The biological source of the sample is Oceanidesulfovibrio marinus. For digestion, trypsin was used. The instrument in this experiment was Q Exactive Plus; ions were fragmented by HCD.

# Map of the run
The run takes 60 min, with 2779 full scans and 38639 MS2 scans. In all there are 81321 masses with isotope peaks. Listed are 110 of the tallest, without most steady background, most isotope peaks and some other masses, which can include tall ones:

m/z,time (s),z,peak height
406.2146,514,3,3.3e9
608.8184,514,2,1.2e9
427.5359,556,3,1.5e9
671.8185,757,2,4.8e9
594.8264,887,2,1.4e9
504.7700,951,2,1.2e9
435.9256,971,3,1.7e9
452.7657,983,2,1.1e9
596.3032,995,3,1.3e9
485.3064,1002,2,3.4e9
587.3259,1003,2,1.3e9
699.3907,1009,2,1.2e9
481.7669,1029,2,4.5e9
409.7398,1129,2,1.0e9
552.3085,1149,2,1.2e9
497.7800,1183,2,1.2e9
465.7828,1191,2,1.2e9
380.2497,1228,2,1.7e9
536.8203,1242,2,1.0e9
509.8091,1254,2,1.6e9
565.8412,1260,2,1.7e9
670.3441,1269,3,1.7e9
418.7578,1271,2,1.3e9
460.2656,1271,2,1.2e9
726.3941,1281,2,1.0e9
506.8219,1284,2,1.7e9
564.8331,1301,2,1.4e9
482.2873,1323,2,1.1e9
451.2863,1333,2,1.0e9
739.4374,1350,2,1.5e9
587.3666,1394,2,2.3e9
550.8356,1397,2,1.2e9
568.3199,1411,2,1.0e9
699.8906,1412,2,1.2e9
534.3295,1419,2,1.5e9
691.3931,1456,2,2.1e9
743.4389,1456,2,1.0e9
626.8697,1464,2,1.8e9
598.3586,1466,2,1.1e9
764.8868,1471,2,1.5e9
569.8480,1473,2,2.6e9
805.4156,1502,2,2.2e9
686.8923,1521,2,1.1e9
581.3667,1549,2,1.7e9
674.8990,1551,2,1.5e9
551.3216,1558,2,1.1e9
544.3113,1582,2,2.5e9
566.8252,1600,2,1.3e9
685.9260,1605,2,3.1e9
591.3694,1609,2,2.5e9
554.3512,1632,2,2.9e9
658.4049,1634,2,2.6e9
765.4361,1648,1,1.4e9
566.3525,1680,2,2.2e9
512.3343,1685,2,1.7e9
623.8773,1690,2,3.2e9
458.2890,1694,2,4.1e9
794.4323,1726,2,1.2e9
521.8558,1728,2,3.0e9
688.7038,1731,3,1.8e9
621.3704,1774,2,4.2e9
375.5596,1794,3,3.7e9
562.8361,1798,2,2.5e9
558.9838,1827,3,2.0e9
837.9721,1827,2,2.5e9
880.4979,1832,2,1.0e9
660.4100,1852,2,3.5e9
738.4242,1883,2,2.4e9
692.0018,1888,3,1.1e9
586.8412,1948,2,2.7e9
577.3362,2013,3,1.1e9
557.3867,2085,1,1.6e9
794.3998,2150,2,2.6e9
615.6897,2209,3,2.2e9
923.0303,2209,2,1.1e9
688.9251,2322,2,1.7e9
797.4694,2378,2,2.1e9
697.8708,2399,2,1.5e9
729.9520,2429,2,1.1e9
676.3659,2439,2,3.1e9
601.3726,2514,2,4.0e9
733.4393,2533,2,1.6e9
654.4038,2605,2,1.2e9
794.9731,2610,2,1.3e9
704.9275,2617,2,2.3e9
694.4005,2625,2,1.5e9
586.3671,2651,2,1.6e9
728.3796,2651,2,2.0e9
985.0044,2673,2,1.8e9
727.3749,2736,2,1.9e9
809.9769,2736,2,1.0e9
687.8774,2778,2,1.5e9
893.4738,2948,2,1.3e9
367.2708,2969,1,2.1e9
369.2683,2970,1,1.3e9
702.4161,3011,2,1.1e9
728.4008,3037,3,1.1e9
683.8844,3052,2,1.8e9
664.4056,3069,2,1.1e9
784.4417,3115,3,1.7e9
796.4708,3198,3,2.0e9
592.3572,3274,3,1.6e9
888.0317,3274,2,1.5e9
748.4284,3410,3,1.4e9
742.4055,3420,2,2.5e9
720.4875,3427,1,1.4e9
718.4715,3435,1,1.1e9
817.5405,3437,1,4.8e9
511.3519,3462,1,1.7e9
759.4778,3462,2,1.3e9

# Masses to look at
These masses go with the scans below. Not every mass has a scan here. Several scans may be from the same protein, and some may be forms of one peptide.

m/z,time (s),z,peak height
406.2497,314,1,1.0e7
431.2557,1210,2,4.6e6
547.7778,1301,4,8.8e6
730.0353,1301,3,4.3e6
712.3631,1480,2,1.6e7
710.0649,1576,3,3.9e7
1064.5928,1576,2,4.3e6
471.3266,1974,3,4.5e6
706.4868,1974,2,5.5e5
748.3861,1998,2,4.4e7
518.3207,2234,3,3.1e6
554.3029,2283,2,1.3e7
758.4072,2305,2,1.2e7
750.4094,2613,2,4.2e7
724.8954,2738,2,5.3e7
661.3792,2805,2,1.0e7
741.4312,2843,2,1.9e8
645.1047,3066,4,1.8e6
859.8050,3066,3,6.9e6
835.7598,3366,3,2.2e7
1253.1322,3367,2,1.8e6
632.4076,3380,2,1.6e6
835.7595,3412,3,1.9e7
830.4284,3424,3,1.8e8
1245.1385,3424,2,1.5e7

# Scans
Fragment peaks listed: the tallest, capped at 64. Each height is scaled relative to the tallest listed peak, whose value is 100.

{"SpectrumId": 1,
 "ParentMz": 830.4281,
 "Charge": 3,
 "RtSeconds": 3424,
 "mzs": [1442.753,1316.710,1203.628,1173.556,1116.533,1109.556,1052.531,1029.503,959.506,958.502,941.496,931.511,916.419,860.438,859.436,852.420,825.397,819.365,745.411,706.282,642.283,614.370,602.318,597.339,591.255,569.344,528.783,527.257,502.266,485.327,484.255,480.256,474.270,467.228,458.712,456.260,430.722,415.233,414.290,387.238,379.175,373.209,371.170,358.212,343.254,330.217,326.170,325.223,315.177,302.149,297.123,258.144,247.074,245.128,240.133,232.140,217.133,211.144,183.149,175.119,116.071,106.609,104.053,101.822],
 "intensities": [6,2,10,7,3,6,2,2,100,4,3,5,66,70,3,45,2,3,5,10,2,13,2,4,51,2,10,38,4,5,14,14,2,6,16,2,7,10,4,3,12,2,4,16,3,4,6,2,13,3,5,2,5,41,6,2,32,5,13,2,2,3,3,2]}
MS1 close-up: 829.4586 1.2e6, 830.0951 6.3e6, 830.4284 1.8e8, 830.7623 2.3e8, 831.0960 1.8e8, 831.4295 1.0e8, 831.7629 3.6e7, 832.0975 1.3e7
Hits:
1. (tmt)-LAAEMDVPFLGSIPIDPDM(ox)GR: secure
Protein: Iron-sulfur cluster carrier protein (DQK91_17290, A0A6P1ZEL3)
Explained peaks: b7+ = 959.506, b6+ = 860.438, y8+ = 916.419, y5+ = 591.255, y8-CH4SO+ = 852.420, int. PF = 245.128, y5-CH4SO+ = 527.257, int. PF-CO = 217.133, int. PFL = 358.212, y8++ = 458.712, b4+ = 614.370, int. IP-CO = 183.149, y3-CH4SO+ = 315.177, y3+ = 379.175, b9+ = 1203.628, int. PFLG = 415.233, y6+ = 706.282, y11+ = 1173.556, y11-CH4SO+ = 1109.556, int. PID = 326.170, int. LGS-H2O = 240.133, b12-H2O+ = 1442.753, int. IP = 211.144, b3+ = 485.327, b5+ = 745.411, a7+ = 931.511, int. MD = 247.074, int. PFLGS = 502.266, b2+ = 414.290, b1+ = 343.254, b7-H2O+ = 941.496, y7+ = 819.365, y10+ = 1116.533, M immonium = 104.053, y6-CH4SO+ = 642.283, int. LGS = 258.144, b10+ = 1316.710, y9+ = 1029.503, y1+ = 175.119, y10-CH4SO+ = 1052.531, y2+ = 232.140

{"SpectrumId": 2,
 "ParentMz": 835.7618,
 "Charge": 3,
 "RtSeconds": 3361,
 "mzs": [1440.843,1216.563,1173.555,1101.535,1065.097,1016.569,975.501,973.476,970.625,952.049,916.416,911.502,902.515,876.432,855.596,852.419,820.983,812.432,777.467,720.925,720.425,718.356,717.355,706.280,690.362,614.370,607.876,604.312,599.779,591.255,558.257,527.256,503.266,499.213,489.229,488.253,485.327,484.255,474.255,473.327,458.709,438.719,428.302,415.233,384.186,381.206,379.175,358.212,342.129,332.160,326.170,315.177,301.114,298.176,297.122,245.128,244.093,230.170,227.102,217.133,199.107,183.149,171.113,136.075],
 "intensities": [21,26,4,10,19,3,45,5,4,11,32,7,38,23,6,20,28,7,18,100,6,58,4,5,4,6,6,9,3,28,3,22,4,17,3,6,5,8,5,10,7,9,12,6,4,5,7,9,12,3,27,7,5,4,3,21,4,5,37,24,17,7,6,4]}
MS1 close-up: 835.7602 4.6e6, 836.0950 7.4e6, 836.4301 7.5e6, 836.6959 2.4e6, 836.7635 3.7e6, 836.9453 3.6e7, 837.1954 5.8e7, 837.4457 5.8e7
Against scan 1, the neutral mass is about 16.00 Da heavier. Recurring here: scan 1's b3+, b4+, y3+, y5+, y6+, y8+, y8++ and y11+. Shifted by that mass: scan 1's b6+ to 876.432, b7+ to 975.501.
Hits:
1. (tmt)-LAAEM(ox)DVPFLGSIPIDPDM(ox)GR: secure
Protein: Iron-sulfur cluster carrier protein (DQK91_17290, A0A6P1ZEL3)
Explained peaks: b7+ = 975.501, y8+ = 916.416, y5+ = 591.255, b6+ = 876.432, y5-CH4SO+ = 527.256, y8-CH4SO+ = 852.419, b6-CH4SO+ = 812.432, y3+ = 379.175, y8++ = 458.709, y3-CH4SO+ = 315.177, b7-CH4SO+ = 911.502, b4+ = 614.370, y6+ = 706.280, b3+ = 485.327, cleaved tag = 230.170, y13++ = 717.355, y11+ = 1173.555

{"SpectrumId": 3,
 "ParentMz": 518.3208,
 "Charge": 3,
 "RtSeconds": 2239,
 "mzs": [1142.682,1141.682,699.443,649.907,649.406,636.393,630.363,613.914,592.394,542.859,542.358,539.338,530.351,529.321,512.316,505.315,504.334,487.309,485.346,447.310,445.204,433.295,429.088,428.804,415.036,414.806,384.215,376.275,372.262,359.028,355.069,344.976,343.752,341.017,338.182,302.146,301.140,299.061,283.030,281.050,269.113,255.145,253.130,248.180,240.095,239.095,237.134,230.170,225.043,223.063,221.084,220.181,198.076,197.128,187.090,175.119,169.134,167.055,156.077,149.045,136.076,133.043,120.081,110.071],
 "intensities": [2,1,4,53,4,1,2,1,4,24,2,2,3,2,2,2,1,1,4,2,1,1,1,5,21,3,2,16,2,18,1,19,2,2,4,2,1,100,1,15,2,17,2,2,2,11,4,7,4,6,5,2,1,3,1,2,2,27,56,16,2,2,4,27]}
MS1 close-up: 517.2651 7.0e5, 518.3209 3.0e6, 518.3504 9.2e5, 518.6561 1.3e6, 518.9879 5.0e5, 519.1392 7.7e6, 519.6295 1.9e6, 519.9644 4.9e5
Hits:
1. (tmt)-K(tmt)VGLLDVDVH: secure
Protein: Iron-sulfur cluster carrier protein (DQK91_17290, A0A6P1ZEL3)
Explained peaks: y1+ = 156.077, b8++ = 649.907, H immonium = 110.071, b6++ = 542.859, y2+ = 255.145, cleaved tag = 230.170, b4++ = 428.804, b5++ = 485.346, y2-H2O+ = 237.134, b9++ = 699.443, b7++ = 592.394, b3++ = 372.262, b2++ = 343.752, precursor-H2O+++ = 512.316

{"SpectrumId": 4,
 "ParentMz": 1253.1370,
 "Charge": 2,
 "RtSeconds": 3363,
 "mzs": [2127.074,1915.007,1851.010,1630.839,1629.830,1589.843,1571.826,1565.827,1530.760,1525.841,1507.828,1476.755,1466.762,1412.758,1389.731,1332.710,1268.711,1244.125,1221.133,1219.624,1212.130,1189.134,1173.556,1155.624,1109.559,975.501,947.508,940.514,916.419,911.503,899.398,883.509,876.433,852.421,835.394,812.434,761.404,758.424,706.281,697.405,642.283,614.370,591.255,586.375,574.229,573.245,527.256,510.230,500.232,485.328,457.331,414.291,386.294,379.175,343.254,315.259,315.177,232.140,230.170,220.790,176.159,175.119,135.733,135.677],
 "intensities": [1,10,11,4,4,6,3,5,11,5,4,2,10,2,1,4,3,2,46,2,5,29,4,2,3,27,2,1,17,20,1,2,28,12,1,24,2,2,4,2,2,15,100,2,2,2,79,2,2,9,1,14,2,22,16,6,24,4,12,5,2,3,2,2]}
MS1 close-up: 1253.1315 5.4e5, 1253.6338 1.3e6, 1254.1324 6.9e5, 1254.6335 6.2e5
Same neutral mass as scan 2, at another charge and at about the same time. Recurring here: scan 2's b4+, b6+, b7+, y3+, y5+, y6+, y8+ and y11+.
Hits:
1. (tmt)-LAAEM(ox)DVPFLGSIPIDPDM(ox)GR: secure
Protein: Iron-sulfur cluster carrier protein (DQK91_17290, A0A6P1ZEL3)
Explained peaks: y5+ = 591.255, y5-CH4SO+ = 527.256, precursor-CH4SO++ = 1221.133, b6+ = 876.433, b7+ = 975.501, b6-CH4SO+ = 812.434, y3-CH4SO+ = 315.177, y3+ = 379.175, b7-CH4SO+ = 911.503, y8+ = 916.419, b1+ = 343.254, b4+ = 614.370, b2+ = 414.291, y8-CH4SO+ = 852.421, cleaved tag = 230.170, y14+ = 1530.760, b16-CH4SO+ = 1851.010, b16+ = 1915.007, y14-CH4SO+ = 1466.762, b3+ = 485.328, a1+ = 315.259, b13+ = 1589.843, b13-CH4SO+ = 1525.841, y15-CH4SO+ = 1565.827, y11+ = 1173.556, y15+ M+1 = 1630.839, y6+ = 706.281, b10+ = 1332.710, y15+ = 1629.830, y2+ = 232.140, y11-CH4SO+ = 1109.559, b10-CH4SO+ = 1268.711, b13-H2O+ = 1571.826, y1+ = 175.119, b9+ = 1219.624, b5+ = 761.404, b12-CH4SO+ = 1412.758, b12+ = 1476.755, y5-NH3+ = 574.229, b5-CH4SO+ = 697.405, a7+ = 947.508, a4+ = 586.375, y6-CH4SO+ = 642.283, b9-CH4SO+ = 1155.624, y5-H2O+ = 573.245, a2+ = 386.294, precursor-H2O++ = 1244.125, b18+ = 2127.074, a3+ = 457.331, y8-NH3+ = 899.398, b11+ = 1389.731

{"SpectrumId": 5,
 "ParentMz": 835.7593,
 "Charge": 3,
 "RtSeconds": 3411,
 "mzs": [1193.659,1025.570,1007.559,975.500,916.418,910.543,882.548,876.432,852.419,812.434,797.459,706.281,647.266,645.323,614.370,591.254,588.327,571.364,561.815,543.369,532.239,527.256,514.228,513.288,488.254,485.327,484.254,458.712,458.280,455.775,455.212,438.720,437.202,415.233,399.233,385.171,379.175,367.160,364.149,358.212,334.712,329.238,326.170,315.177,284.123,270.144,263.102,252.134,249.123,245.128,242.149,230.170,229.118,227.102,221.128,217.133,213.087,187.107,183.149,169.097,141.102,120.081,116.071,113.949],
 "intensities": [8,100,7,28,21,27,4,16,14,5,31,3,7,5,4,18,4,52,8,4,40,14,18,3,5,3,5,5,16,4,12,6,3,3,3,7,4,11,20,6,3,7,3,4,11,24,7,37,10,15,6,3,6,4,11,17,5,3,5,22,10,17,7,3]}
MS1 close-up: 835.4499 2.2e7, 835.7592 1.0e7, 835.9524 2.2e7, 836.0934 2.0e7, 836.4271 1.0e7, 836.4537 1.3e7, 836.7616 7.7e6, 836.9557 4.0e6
The same neutral mass as scan 4, in a different charge state. Recurring here: that scan's b3+, b4+, b6+, b7+, y3+, y5+, y6+ and y8+.
Hits:
1. (tmt)-LAAEM(ox)DVPFLGSIPIDPDM(ox)GR: probable
Protein: Iron-sulfur cluster carrier protein (DQK91_17290, A0A6P1ZEL3)
Explained peaks: b7+ = 975.500, y8+ = 916.418, y5+ = 591.254, F immonium = 120.081, b6+ = 876.432, y8-CH4SO+ = 852.419, y5-CH4SO+ = 527.256, y8++ = 458.712, b6-CH4SO+ = 812.434, y3-CH4SO+ = 315.177, b4+ = 614.370, y3+ = 379.175, y6+ = 706.281, cleaved tag = 230.170, b3+ = 485.327

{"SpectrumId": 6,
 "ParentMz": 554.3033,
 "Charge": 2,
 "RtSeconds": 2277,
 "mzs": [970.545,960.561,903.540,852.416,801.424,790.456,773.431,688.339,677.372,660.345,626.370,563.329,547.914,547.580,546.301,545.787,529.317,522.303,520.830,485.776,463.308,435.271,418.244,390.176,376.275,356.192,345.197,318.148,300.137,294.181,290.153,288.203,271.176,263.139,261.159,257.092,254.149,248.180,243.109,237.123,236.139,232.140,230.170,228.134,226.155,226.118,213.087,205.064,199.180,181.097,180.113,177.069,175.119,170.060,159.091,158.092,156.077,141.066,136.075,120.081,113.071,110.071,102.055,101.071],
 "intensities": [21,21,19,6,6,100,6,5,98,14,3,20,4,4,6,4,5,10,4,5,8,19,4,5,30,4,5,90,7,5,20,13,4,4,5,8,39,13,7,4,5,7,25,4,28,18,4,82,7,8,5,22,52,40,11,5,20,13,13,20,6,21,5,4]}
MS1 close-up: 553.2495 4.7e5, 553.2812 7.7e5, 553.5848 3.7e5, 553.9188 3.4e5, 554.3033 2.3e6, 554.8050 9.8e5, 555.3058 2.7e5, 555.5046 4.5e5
Hits:
1. M(ox)GLINQFLR: secure
Protein: Iron-sulfur cluster carrier protein (DQK91_17290, A0A6P1ZEL3)
Explained peaks: y6+ = 790.456, y5+ = 677.372, b3+ = 318.148, b2+ = 205.064, y1+ = 175.119, b3-CH4SO+ = 254.149, a2+ = 177.069, y8+ = 960.561, y4+ = 563.329, a3+ = 290.153, F immonium = 120.081, y3+ = 435.271, y7+ = 903.540, y5-NH3+ = 660.345, b2-CH4SO+ = 141.066, y2+ = 288.203, precursor-CH4SO++ = 522.303, b3-H2O+ = 300.137, int. NQ = 243.109, y4-NH3+ = 546.301, y6-NH3+ = 773.431, y1-NH3+ = 158.092, int. NQF = 390.176, int. FL = 261.159, precursor-NH3++ = 545.787, Q immonium = 101.071, int. IN = 228.134, y2-NH3+ = 271.176, int. INQ = 356.192, y3-NH3+ = 418.244

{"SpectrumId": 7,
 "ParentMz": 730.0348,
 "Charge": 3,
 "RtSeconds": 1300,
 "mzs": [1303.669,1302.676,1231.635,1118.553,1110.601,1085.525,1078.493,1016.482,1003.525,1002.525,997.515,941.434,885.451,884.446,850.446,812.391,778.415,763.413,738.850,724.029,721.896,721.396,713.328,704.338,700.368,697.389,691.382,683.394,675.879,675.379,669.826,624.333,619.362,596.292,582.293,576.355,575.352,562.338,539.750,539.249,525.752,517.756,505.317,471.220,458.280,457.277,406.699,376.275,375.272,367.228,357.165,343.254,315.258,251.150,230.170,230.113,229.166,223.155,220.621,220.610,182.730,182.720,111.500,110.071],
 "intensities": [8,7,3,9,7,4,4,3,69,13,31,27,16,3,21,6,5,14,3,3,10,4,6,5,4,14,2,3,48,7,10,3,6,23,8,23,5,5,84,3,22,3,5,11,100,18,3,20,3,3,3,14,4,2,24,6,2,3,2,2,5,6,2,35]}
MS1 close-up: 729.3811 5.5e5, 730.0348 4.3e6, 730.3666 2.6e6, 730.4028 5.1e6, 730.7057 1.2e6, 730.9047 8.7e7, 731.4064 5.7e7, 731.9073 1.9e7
Hits:
1. (tmt)-HC(cam)GEVEHIFSSGGGEK(tmt): secure
Protein: Iron-sulfur cluster carrier protein (DQK91_17290, A0A6P1ZEL3)
Explained peaks: b7++ = 539.750, H immonium = 110.071, y8+ = 997.515, b6+ = 941.434, cleaved tag = 230.170, b8++ = 596.292, y7+ = 850.446, y1+ = 376.275, y6+ = 763.413, b6++ = 471.220, b9++ = 669.826, y9+ = 1110.601, b5+ = 812.391, y4+ = 619.362, b4+ = 713.328, y2+ = 505.317, b10-H2O++ = 704.338, y3+ = 562.338, b7+ = 1078.493, y10++ = 624.333, precursor-H2O+++ = 724.029, b4++ = 357.165, int. HI-CO = 223.155, b5++ = 406.699, b1+ = 367.228, int. HI = 251.150
Further peaks fit a co-eluting peptide: (tmt)-LDPQSDAEK(tmt)/2 at m/z 730.90, with b2+ = 458.280, y3+ = 576.355, b4+ = 683.394, y4+ = 691.382, y5+ = 778.415, b6+ = 885.451, y7+ = 1003.525, b8+ = 1085.525, y8+ = 1118.553

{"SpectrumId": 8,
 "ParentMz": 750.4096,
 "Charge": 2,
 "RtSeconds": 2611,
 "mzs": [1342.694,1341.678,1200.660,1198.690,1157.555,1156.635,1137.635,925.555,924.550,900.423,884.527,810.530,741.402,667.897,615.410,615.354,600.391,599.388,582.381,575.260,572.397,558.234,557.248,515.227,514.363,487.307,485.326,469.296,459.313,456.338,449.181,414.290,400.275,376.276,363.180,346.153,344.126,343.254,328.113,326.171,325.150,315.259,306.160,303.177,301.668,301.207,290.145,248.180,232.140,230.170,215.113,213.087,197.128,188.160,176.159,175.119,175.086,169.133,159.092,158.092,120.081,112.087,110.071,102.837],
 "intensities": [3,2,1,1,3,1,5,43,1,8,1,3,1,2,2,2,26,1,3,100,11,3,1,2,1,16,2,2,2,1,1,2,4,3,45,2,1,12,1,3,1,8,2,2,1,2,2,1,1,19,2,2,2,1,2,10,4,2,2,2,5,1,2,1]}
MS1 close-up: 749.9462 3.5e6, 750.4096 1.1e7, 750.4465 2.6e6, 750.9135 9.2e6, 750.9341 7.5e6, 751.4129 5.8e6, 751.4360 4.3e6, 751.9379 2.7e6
Compared with scan 1, this peptide measures about 989.46 Da lighter. Recurring here: that scan's b1+, y1+ and y2+.
Hits:
1. (tmt)-LGSIPIDPDMGR: secure
Protein: Iron-sulfur cluster carrier protein (DQK91_17290, A0A6P1ZEL3)
Explained peaks: y5+ = 575.260, y3+ = 363.180, b7+ = 925.555, b4+ = 600.391, cleaved tag = 230.170, b3+ = 487.307, b1+ = 343.254, a4+ = 572.397, y1+ = 175.119, a1+ = 315.259, y8+ = 900.423, b9+ = 1137.635, b2+ = 400.275, y11+ = 1157.555, b4-H2O+ = 582.381, y5-NH3+ = 558.234, int. PID = 326.171, b6+ = 810.530, a3+ = 459.313, int. DP = 213.087, y3-NH3+ = 346.153, y1-NH3+ = 158.092, b3-H2O+ = 469.296, y2-NH3+ = 215.113, R-NH3 immonium = 112.087, precursor-H2O++ = 741.402, y2+ = 232.140, int. DPD = 328.113, int. PDM = 344.126, y5-H2O+ = 557.248

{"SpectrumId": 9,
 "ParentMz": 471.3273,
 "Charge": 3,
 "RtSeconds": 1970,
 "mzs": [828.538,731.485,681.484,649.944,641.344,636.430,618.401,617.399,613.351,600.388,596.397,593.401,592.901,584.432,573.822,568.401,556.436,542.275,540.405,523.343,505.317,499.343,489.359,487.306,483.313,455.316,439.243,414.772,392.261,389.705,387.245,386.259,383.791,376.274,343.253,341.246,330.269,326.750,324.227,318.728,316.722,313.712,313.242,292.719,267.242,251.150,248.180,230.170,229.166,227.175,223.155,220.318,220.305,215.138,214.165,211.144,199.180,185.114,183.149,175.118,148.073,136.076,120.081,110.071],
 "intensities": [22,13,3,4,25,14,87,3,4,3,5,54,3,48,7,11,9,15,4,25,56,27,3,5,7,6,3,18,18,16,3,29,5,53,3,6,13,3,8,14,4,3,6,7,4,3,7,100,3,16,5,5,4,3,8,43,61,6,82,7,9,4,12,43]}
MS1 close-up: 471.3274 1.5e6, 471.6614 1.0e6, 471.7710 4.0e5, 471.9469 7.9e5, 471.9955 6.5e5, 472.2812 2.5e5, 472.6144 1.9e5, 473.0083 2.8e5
Hits:
1. IIK(tmt)PILEK(tmt): secure
Protein: Iron-sulfur cluster carrier protein (DQK91_17290, A0A6P1ZEL3)
Explained peaks: cleaved tag = 230.170, y3+ = 618.401, int. PI-CO = 183.149, a2+ = 199.180, y2+ = 505.317, y6++ = 593.401, y1+ = 376.274, b3+ = 584.432, int. PI = 211.144, y5+ = 828.538, y5++ = 414.772, b2+ = 227.175, y4+ = 731.485, int. IK(tmt)P = 568.401, a3+ = 556.436, int. PIL = 324.227, b3++ = 292.719, int. K(tmt)P = 455.316, b4++ = 341.246, y2-H2O+ = 487.306, y7++ = 649.944, b4+ = 681.484, y3-H2O+ = 600.388

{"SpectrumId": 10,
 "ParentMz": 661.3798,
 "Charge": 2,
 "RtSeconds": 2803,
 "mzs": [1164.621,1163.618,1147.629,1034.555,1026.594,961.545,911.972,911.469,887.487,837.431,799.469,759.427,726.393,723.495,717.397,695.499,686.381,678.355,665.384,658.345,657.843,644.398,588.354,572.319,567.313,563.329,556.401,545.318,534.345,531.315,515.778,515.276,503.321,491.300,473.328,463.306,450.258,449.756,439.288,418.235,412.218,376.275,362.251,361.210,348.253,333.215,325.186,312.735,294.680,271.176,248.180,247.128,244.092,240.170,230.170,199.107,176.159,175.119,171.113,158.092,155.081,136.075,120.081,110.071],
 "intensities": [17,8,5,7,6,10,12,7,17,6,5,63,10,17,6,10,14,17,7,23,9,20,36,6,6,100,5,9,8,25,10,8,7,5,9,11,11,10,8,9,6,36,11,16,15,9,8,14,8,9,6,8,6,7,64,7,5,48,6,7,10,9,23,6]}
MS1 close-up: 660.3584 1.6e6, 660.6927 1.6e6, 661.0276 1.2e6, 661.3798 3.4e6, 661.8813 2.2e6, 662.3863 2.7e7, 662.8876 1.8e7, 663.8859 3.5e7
Hits:
1. (tmt)-MGLIN(deam)QFLR: secure
Protein: Iron-sulfur cluster carrier protein (DQK91_17290, A0A6P1ZEL3)
Explained peaks: y4+ = 563.329, cleaved tag = 230.170, b5+ = 759.427, y1+ = 175.119, b3+ = 531.315, F immonium = 120.081, b4+ = 644.398, y5+ = 678.355, b6+ = 887.487, b1+ = 361.210, y8+ = 961.545, b2+ = 418.235, y2-NH3+ = 271.176, a1+ = 333.215, y4-H2O+ = 545.318, y1-NH3+ = 158.092, b7+ = 1034.555, a3+ = 503.321, int. GL = 171.113, int. N(deam)Q = 244.092, b8+ = 1147.629

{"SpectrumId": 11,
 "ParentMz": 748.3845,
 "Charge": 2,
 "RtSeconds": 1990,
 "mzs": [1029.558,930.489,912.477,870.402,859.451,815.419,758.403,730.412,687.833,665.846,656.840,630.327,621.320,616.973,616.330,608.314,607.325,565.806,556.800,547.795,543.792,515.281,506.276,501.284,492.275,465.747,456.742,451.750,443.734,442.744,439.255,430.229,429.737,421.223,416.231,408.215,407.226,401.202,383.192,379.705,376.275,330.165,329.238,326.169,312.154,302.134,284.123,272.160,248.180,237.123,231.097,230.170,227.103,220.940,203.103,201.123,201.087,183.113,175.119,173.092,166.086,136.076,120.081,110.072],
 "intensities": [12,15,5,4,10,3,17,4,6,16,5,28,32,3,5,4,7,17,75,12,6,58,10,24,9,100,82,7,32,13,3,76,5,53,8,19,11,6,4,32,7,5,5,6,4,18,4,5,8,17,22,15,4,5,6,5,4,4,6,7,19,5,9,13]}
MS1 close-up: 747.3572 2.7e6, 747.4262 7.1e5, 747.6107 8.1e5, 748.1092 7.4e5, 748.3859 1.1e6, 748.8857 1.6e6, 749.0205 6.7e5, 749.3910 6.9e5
Hits:
1. (tmt)-VYEHTAVTEAF: secure
Protein: Iron-sulfur cluster carrier protein (DQK91_17290, A0A6P1ZEL3)
Explained peaks: b6++ = 465.747, b6-H2O++ = 456.742, b5++ = 430.229, b8-H2O++ = 556.800, b7++ = 515.281, b5-H2O++ = 421.223, b9-H2O++ = 621.320, b9++ = 630.327, int. TE = 231.097, y1+ = 166.086, int. TEA = 302.134, b4+ = 758.403, y2+ = 237.123, b8++ = 565.806, b10++ = 665.846, b6+ = 930.489, cleaved tag = 230.170, H immonium = 110.072, b7+ = 1029.558, b5+ = 859.451, b7-H2O++ = 506.276, F immonium = 120.081, int. TA = 173.092, int. TE-CO = 203.103, int. AVTE = 401.202, int. VT = 201.123, b1+ = 329.238, b6-H2O+ = 912.477, b10-H2O++ = 656.840, Y immonium = 136.076, int. VTE = 330.165, int. TAV = 272.160, a4+ = 730.412, int. EA = 201.087, int. VTE-H2O = 312.154, int. TEA-H2O = 284.123, int. VT-H2O = 183.113

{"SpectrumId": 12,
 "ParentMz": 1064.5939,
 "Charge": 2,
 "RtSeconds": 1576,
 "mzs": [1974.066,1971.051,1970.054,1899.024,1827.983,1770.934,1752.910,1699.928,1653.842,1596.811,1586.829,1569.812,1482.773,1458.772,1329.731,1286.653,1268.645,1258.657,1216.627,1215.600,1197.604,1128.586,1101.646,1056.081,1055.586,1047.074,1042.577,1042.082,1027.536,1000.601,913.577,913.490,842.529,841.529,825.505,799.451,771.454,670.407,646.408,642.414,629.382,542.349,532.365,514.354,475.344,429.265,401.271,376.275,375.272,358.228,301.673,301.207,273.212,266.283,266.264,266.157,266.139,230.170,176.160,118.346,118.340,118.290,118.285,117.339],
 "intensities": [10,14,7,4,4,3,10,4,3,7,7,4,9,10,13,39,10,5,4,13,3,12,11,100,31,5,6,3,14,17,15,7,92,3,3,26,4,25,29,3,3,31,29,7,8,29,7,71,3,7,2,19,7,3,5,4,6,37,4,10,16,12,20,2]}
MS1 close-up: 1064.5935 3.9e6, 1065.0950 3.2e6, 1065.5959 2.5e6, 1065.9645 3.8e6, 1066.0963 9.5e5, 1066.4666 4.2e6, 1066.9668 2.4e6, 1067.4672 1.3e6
Hits:
1. (tmt)-AGALQENNTSAPVNGVK(tmt): secure
Protein: Iron-sulfur cluster carrier protein (DQK91_17290, A0A6P1ZEL3)
Explained peaks: precursor-NH3++ = 1056.081, y6+ = 842.529, y1+ = 376.275, b11+ = 1286.653, cleaved tag = 230.170, b4+ = 542.349, precursor-H2O++ = 1055.586, y4+ = 646.408, y3+ = 532.365, b3+ = 429.265, b6+ = 799.451, b5+ = 670.407, b1+ = 301.207, y8+ = 1000.601, b8+ = 1027.536, y11+ = 1329.731, b9+ = 1128.586, y9+ = 1101.646, y12+ = 1458.772, b11-H2O+ = 1268.645, b16+ = 1752.910, b13+ = 1482.773, y2+ = 475.344, b2+ = 358.228, b14+ = 1596.811, a1+ = 273.212, y13+ = 1586.829, a3+ = 401.271, b7+ = 913.490, y3-H2O+ = 514.354, a11+ = 1258.657, y16+ = 1827.983, y14+ = 1699.928, y13-NH3+ = 1569.812, a6+ = 771.454, y6-NH3+ = 825.505, b10-H2O+ = 1197.604, b15+ = 1653.842, y4-NH3+ = 629.382, a5+ = 642.414

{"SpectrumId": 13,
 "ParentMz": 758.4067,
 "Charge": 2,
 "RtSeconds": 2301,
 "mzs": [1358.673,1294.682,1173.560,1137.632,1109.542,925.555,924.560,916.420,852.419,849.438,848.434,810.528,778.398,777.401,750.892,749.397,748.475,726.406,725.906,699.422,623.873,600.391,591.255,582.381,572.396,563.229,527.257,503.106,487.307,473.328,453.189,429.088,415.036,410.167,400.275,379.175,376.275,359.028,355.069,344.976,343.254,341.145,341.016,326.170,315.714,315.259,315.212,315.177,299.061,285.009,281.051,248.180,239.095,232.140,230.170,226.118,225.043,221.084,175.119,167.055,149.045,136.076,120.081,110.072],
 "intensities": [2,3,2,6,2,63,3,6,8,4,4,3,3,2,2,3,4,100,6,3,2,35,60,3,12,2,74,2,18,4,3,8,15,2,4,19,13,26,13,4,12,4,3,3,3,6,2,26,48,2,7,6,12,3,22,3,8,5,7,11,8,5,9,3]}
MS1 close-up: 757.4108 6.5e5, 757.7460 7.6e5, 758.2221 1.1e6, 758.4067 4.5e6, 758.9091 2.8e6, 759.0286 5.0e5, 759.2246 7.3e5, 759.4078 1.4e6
Against scan 8, the neutral mass is about 15.99 Da heavier. Shared peaks include that scan's b2+, b3+, b4+, b6+, b7+, b9+, y1+ and y2+. Moved by the same mass: that scan's y3+ to 379.175, y5+ to 591.255, y8+ to 916.420, y11+ to 1173.560.
Hits:
1. (tmt)-LGSIPIDPDM(ox)GR: secure
Protein: Iron-sulfur cluster carrier protein (DQK91_17290, A0A6P1ZEL3)
Explained peaks: precursor-CH4SO++ = 726.406, y5-CH4SO+ = 527.257, b7+ = 925.555, y5+ = 591.255, b4+ = 600.391, y3-CH4SO+ = 315.177, cleaved tag = 230.170, y3+ = 379.175, b3+ = 487.307, b1+ = 343.254, a4+ = 572.396, y8-CH4SO+ = 852.419, y1+ = 175.119, a1+ = 315.259, b9+ = 1137.632, y8+ = 916.420, b2+ = 400.275, b4-H2O+ = 582.381, precursor-H2O++ = 749.397, b6+ = 810.528, y2+ = 232.140, int. PID = 326.170, y11+ = 1173.560

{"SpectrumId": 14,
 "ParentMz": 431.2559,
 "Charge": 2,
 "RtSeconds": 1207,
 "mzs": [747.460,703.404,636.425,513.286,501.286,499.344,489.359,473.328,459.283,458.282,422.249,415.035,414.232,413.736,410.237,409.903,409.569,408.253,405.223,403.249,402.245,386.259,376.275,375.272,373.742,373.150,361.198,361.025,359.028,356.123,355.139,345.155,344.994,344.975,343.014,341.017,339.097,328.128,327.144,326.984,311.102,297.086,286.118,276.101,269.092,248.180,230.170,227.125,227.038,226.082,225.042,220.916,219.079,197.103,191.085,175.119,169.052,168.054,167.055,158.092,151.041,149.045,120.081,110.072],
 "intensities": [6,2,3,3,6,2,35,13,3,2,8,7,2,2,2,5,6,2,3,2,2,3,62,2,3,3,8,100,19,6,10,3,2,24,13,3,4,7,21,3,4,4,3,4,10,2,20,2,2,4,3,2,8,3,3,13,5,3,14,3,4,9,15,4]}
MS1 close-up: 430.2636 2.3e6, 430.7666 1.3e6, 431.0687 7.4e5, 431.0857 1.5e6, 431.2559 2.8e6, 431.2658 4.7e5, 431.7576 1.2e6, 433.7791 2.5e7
Hits: unassigned

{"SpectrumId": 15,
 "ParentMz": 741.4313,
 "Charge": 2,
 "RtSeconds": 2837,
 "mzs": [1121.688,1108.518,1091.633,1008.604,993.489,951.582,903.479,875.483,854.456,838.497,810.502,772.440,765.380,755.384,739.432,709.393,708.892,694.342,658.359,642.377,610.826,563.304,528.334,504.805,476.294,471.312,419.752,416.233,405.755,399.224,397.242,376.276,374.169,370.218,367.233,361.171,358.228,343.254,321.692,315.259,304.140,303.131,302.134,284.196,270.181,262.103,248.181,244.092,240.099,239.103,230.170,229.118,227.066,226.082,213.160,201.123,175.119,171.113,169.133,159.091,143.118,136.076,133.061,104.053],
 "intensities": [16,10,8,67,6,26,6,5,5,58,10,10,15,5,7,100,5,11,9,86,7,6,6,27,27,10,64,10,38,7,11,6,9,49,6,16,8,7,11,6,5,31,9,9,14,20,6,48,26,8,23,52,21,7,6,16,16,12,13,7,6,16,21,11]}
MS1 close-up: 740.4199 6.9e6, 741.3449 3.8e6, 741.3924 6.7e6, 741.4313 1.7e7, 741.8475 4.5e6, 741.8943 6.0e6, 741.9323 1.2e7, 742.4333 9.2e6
Hits:
1. (tmt)-QLGNPVIGIVEN: secure
Protein: Iron-sulfur cluster carrier protein (DQK91_17290, A0A6P1ZEL3)
Explained peaks: b4+ = 642.377, b8+ = 1008.604, b6+ = 838.497, y2-H2O+ = 244.092, b7+ = 951.582, cleaved tag = 230.170, y1+ = 133.061, y2+ = 262.103, y3+ = 361.171, b9+ = 1121.688, int. VIG = 270.181, a6+ = 810.502, b2+ = 471.312, int. IGI = 284.196, b1+ = 358.228, b5+ = 739.432, int. GIVE = 399.224, b3+ = 528.334, int. PVIG = 367.233

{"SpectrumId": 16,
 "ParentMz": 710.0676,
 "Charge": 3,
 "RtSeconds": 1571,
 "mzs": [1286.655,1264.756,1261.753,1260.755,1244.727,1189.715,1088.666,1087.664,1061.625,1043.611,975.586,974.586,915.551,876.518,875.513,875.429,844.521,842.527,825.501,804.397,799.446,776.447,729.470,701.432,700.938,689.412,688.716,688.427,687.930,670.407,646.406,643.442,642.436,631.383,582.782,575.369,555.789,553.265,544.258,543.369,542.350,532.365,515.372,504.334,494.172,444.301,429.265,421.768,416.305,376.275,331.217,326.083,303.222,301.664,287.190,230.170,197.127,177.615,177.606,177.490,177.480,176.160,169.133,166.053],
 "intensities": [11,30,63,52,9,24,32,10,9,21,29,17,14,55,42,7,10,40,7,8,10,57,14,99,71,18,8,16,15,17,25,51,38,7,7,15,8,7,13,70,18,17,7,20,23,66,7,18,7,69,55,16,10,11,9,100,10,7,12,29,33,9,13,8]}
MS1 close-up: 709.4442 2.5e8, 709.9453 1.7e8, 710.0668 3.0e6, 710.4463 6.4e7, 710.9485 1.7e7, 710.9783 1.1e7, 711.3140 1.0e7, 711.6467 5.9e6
The same neutral mass as scan 12, in a different charge state and at about the same time. The peaks in common include that scan's b4+, b5+, b6+, b11+, y1+, y3+, y4+ and y6+.
Hits:
1. (tmt)-AGALQENNTSAPVNGVK(tmt): probable
Protein: Iron-sulfur cluster carrier protein (DQK91_17290, A0A6P1ZEL3)
Explained peaks: cleaved tag = 230.170, y1+ = 376.275, y6+ = 842.527, y4+ = 646.406, y6++ = 421.768, b4+ = 542.350, y3+ = 532.365, b5+ = 670.407, b11+ = 1286.655, b6+ = 799.446, b3+ = 429.265, y6-NH3+ = 825.501
Further peaks fit a co-eluting peptide: (tmt)-TLVVSNAQK(tmt)/2 at m/z 709.44, with b2+ = 444.301, y2+ = 504.334, b3+ = 543.369, y3+ = 575.369, b4+ = 642.436, y4+ = 689.412, b5+ = 729.470, y5+ = 776.447, y6+ = 875.513, y7+ = 974.586, y8+ = 1087.664

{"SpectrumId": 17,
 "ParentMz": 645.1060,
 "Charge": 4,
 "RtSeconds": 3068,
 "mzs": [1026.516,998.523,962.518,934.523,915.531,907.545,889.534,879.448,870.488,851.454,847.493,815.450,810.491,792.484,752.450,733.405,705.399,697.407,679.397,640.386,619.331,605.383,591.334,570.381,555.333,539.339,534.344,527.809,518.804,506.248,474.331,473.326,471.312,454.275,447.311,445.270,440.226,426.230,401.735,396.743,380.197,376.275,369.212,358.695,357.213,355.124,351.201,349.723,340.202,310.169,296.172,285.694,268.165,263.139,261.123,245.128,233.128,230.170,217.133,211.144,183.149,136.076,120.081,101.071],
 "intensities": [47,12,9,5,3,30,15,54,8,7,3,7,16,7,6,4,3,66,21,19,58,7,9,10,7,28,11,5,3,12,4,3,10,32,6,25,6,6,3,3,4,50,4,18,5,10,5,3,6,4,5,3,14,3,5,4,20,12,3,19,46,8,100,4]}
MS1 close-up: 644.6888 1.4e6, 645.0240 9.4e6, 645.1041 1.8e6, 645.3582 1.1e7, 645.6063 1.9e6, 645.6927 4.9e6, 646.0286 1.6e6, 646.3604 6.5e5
Hits:
1. (tmt)-AVAVQGDVGNTDDVAALFASAK(tmt): probable
Protein: SDR family oxidoreductase (E8L03_11175, A0ABX6NFR4)
Explained peaks: F immonium = 120.081, y1+ = 376.275, cleaved tag = 230.170, y3+ = 534.344, b3+ = 471.312, b4+ = 570.381, b7+ = 870.488, y4+ = 605.383, y2+ = 447.311, y5+ = 752.450, Q immonium = 101.071

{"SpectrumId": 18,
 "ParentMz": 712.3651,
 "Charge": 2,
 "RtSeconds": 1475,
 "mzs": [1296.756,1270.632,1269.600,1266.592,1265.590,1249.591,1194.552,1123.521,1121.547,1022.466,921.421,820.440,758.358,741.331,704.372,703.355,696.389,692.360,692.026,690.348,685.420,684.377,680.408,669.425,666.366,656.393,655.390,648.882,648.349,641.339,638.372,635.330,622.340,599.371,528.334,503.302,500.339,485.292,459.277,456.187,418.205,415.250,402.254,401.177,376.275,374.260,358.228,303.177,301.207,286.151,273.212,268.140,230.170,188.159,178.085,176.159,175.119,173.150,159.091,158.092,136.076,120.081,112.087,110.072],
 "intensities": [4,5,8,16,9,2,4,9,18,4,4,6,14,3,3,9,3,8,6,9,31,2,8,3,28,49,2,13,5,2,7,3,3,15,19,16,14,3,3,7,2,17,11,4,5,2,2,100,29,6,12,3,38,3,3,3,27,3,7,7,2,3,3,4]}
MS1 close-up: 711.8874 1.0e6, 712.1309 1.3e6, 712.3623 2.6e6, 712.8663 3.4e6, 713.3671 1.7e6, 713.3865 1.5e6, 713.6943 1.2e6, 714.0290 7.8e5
Hits:
1. (tmt)-ATTYPGWDGAR: secure
Protein: Formyl transferase N-terminal domain-containing protein (E8L03_00505, A0ABX6NA71)
Explained peaks: y3+ = 303.177, cleaved tag = 230.170, b1+ = 301.207, b4+ = 666.366, y1+ = 175.119, b8+ = 1121.547, b3+ = 503.302, y7+ = 758.358, a1+ = 273.212, b2+ = 402.254, y10+ = 1123.521, precursor-H2O++ = 703.355, y1-NH3+ = 158.092, a4+ = 638.372, W immonium = 159.091, int. PGWD = 456.187, y3-NH3+ = 286.151, b6+ = 820.440, b4-H2O+ = 648.349, y8+ = 921.421, y4-NH3+ = 401.177, y9+ = 1022.466, b3-H2O+ = 485.292, y7-NH3+ = 741.331, R-NH3 immonium = 112.087, a2+ = 374.260, y4+ = 418.205, Y immonium = 136.076

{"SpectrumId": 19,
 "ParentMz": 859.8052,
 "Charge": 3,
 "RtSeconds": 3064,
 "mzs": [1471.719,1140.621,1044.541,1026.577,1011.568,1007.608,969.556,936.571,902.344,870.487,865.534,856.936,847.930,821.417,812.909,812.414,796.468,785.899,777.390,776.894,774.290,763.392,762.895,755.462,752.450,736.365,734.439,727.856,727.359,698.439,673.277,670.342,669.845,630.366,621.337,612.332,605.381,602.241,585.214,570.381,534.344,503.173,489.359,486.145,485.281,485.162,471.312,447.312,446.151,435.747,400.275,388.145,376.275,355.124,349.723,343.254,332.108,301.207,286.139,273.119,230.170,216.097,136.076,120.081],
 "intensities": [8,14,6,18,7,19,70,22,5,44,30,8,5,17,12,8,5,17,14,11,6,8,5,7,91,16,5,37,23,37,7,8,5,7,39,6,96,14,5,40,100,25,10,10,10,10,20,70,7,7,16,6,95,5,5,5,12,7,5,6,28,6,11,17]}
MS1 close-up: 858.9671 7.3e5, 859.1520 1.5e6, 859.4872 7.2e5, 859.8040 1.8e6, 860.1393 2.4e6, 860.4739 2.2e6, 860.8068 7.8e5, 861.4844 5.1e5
The same neutral mass as scan 17, at another charge and at about the same time. Shared peaks include that scan's b3+, b4+, b7+, y1+, y2+, y3+, y4+ and y5+.
Hits:
1. (tmt)-AVAVQGDVGNTDDVAALFASAK(tmt): secure
Protein: SDR family oxidoreductase (E8L03_11175, A0ABX6NFR4)
Explained peaks: y3+ = 534.344, y4+ = 605.381, y1+ = 376.275, y5+ = 752.450, y2+ = 447.312, b8+ = 969.556, b7+ = 870.487, b4+ = 570.381, b5+ = 698.439, y6+ = 865.534, cleaved tag = 230.170, y7+ = 936.571, b3+ = 471.312, y8+ = 1007.608, b9+ = 1026.577, F immonium = 120.081, b2+ = 400.275, b10+ = 1140.621, int. TDD = 332.108, b13+ = 1471.719, b6+ = 755.462, b1+ = 301.207, int. NTDD = 446.151, int. NT = 216.097, int. GNTD = 388.145, int. GNT = 273.119, y5-H2O+ = 734.439, int. DVA = 286.139

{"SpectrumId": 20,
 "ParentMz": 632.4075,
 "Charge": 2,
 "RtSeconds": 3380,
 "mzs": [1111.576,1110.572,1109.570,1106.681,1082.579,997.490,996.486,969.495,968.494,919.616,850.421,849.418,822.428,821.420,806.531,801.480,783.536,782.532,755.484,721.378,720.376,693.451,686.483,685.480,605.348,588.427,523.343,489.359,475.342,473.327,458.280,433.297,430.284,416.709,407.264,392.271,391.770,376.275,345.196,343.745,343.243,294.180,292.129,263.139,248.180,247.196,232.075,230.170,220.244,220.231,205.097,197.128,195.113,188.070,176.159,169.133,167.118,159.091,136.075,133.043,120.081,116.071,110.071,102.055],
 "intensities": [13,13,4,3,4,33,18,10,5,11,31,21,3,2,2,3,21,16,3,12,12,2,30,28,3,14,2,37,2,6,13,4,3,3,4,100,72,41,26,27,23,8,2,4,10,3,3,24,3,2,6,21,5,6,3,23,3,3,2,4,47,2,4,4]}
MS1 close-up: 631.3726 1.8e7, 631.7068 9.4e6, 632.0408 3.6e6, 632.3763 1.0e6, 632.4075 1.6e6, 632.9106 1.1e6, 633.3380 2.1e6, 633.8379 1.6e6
Hits:
1. (tmt)-DILFLGK(tmt): favoured
Protein: Formyl transferase N-terminal domain-containing protein (E8L03_00505, A0ABX6NA71), if the peptide is right
Explained peaks: F immonium = 120.081, y1+ = 376.275, b1+ = 345.196, cleaved tag = 230.170, b2+ = 458.280, y6+ = 919.616, y2+ = 433.297, a2+ = 430.284, y4+ = 693.451, y5+ = 806.531

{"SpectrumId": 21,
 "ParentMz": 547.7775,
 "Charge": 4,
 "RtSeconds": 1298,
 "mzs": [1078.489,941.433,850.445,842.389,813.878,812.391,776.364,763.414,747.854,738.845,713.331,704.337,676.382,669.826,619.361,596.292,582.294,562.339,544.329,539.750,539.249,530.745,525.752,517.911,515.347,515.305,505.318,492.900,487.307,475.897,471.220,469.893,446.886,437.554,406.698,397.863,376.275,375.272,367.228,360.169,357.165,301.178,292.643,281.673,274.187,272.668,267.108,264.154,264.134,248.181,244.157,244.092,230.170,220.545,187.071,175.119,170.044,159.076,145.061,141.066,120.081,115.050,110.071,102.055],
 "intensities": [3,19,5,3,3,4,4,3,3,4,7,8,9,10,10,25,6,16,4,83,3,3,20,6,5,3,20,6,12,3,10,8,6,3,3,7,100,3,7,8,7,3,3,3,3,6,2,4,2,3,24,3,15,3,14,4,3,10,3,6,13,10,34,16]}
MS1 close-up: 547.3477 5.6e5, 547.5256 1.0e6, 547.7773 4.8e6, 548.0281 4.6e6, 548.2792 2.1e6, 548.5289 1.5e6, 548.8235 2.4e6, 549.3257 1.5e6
The same neutral mass as scan 7, in a different charge state and at about the same time. The peaks in common include that scan's b8++, b9++, y1+, y2+, y3+, y4+, y6+ and y7+.
Hits:
1. (tmt)-HC(cam)GEVEHIFSSGGGEK(tmt): secure
Protein: Iron-sulfur cluster carrier protein (DQK91_17290, A0A6P1ZEL3)
Explained peaks: y1+ = 376.275, b7++ = 539.750, H immonium = 110.071, b8++ = 596.292, y2-H2O++ = 244.157, y2+ = 505.318, b6+ = 941.433, E immonium = 102.055, y3+ = 562.339, cleaved tag = 230.170, int. GE = 187.071, F immonium = 120.081, y2-H2O+ = 487.307, b9++ = 669.826, y4+ = 619.361, int. GE-CO = 159.076, b6++ = 471.220, int. GG = 115.050, y5+ = 676.382, b7+++ = 360.169, b10-H2O++ = 704.337, b8+++ = 397.863, b4++ = 357.165, b1+ = 367.228, y3-H2O++ = 272.668, b9+++ = 446.886, y7+ = 850.445, b5+ = 812.391, y3-H2O+ = 544.329, b12-H2O++ = 776.364, y6+ = 763.414, b13++ = 813.878, b14++ = 842.389, b7+ = 1078.489, y4-H2O++ = 301.178, int. SG = 145.061, y3++ = 281.673, b11-H2O++ = 747.854, b5++ = 406.698, b7-H2O++ = 530.745, b10+++ = 475.897, b3++ = 292.643, int. GGE = 244.092, b2++ = 264.134, int. EH = 267.108

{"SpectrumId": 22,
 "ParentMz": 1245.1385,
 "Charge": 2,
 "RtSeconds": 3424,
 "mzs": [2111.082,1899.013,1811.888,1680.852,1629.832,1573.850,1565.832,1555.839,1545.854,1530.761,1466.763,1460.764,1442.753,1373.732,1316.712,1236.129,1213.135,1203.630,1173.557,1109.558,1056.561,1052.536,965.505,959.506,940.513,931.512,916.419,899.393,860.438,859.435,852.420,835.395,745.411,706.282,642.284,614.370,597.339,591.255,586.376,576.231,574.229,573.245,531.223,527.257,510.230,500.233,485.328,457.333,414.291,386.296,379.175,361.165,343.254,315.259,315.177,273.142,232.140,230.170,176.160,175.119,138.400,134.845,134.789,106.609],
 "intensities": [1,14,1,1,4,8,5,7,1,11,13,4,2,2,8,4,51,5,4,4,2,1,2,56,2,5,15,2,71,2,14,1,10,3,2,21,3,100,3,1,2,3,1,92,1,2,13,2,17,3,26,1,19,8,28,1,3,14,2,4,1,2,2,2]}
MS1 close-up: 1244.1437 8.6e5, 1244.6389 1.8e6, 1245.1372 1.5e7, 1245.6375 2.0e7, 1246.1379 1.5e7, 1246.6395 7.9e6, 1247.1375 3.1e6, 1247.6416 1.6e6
Same neutral mass as scan 1, in a different charge state and at about the same time. The peaks in common include scan 1's b10+, y1+, y2+, y3+, y5+, y6+, y8+ and y11+.
Hits:
1. (tmt)-LAAEMDVPFLGSIPIDPDM(ox)GR: secure
Protein: Iron-sulfur cluster carrier protein (DQK91_17290, A0A6P1ZEL3)
Explained peaks: y5+ = 591.255, y5-CH4SO+ = 527.257, b6+ = 860.438, b7+ = 959.506, precursor-CH4SO++ = 1213.135, y3-CH4SO+ = 315.177, y3+ = 379.175, b4+ = 614.370, b1+ = 343.254, b2+ = 414.291, y8+ = 916.419, b16+ = 1899.013, y8-CH4SO+ = 852.420, cleaved tag = 230.170, b3+ = 485.328, y14-CH4SO+ = 1466.763, y14+ = 1530.761, b5+ = 745.411, b13+ = 1573.850, a1+ = 315.259, b10+ = 1316.712, b13-H2O+ = 1555.839, y15-CH4SO+ = 1565.832, b9+ = 1203.630, a7+ = 931.512, y1+ = 175.119, b12+ = 1460.764, y15+ = 1629.832, y11+ = 1173.557, y11-CH4SO+ = 1109.558, precursor-H2O++ = 1236.129, y2+ = 232.140, y6+ = 706.282, a4+ = 586.376, y5-H2O+ = 573.245, a2+ = 386.296, b11+ = 1373.732, y6-CH4SO+ = 642.284, b8+ = 1056.561, a3+ = 457.333, b12-H2O+ = 1442.753, y5-NH3+ = 574.229, y9-CH4SO+ = 965.505, y8-NH3+ = 899.393, y10-CH4SO+ = 1052.536, y17-CH4SO+ = 1811.888, a13+ = 1545.854, y3-H2O+ = 361.165, b18+ = 2111.082, y16-CH4SO+ = 1680.852

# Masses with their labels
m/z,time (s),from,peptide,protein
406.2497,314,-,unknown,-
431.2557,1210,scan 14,unknown,-
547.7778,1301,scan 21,(tmt)-HC(cam)GEVEHIFSSGGGEK(tmt),Iron-sulfur cluster carrier protein (A0A6P1ZEL3)
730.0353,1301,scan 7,(tmt)-HC(cam)GEVEHIFSSGGGEK(tmt),Iron-sulfur cluster carrier protein (A0A6P1ZEL3)
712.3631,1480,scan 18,(tmt)-ATTYPGWDGAR,Formyl transferase N-terminal domain-containing protein (A0ABX6NA71)
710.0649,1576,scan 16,(tmt)-AGALQENNTSAPVNGVK(tmt),Iron-sulfur cluster carrier protein (A0A6P1ZEL3)
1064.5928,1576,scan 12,(tmt)-AGALQENNTSAPVNGVK(tmt),Iron-sulfur cluster carrier protein (A0A6P1ZEL3)
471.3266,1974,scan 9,IIK(tmt)PILEK(tmt),Iron-sulfur cluster carrier protein (A0A6P1ZEL3)
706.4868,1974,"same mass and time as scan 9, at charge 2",IIK(tmt)PILEK(tmt),Iron-sulfur cluster carrier protein (A0A6P1ZEL3)
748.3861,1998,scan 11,(tmt)-VYEHTAVTEAF,Iron-sulfur cluster carrier protein (A0A6P1ZEL3)
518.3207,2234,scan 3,(tmt)-K(tmt)VGLLDVDVH,Iron-sulfur cluster carrier protein (A0A6P1ZEL3)
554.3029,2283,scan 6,M(ox)GLINQFLR,Iron-sulfur cluster carrier protein (A0A6P1ZEL3)
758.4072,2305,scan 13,(tmt)-LGSIPIDPDM(ox)GR,Iron-sulfur cluster carrier protein (A0A6P1ZEL3)
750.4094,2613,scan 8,(tmt)-LGSIPIDPDMGR,Iron-sulfur cluster carrier protein (A0A6P1ZEL3)
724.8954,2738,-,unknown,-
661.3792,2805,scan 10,(tmt)-MGLIN(deam)QFLR,Iron-sulfur cluster carrier protein (A0A6P1ZEL3)
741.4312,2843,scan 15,(tmt)-QLGNPVIGIVEN,Iron-sulfur cluster carrier protein (A0A6P1ZEL3)
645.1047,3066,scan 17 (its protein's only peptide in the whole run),(tmt)-AVAVQGDVGNTDDVAALFASAK(tmt),SDR family oxidoreductase (A0ABX6NFR4) (rests on one peptide)
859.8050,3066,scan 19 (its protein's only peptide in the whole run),(tmt)-AVAVQGDVGNTDDVAALFASAK(tmt),SDR family oxidoreductase (A0ABX6NFR4) (rests on one peptide)
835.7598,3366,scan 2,(tmt)-LAAEM(ox)DVPFLGSIPIDPDM(ox)GR,Iron-sulfur cluster carrier protein (A0A6P1ZEL3)
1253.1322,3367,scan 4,(tmt)-LAAEM(ox)DVPFLGSIPIDPDM(ox)GR,Iron-sulfur cluster carrier protein (A0A6P1ZEL3)
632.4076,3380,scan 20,(tmt)-DILFLGK(tmt) (uncertain),"Formyl transferase N-terminal domain-containing protein (A0ABX6NA71), if the peptide is right"
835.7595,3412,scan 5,(tmt)-LAAEM(ox)DVPFLGSIPIDPDM(ox)GR,Iron-sulfur cluster carrier protein (A0A6P1ZEL3)
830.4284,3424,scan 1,(tmt)-LAAEMDVPFLGSIPIDPDM(ox)GR,Iron-sulfur cluster carrier protein (A0A6P1ZEL3)
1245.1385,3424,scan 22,(tmt)-LAAEMDVPFLGSIPIDPDM(ox)GR,Iron-sulfur cluster carrier protein (A0A6P1ZEL3)

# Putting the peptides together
- Scans 1, 2, 3, 4, 5, 6, 7, 8, 9, 10, 11, 12, 13, 15, 16, 21 and 22: 9 peptides of Iron-sulfur cluster carrier protein (DQK91_17290, A0A6P1ZEL3). These scans cover residues 68-77, 132-140, 198-209, 217-253, 264-274 and 277-301 of its 412 residues.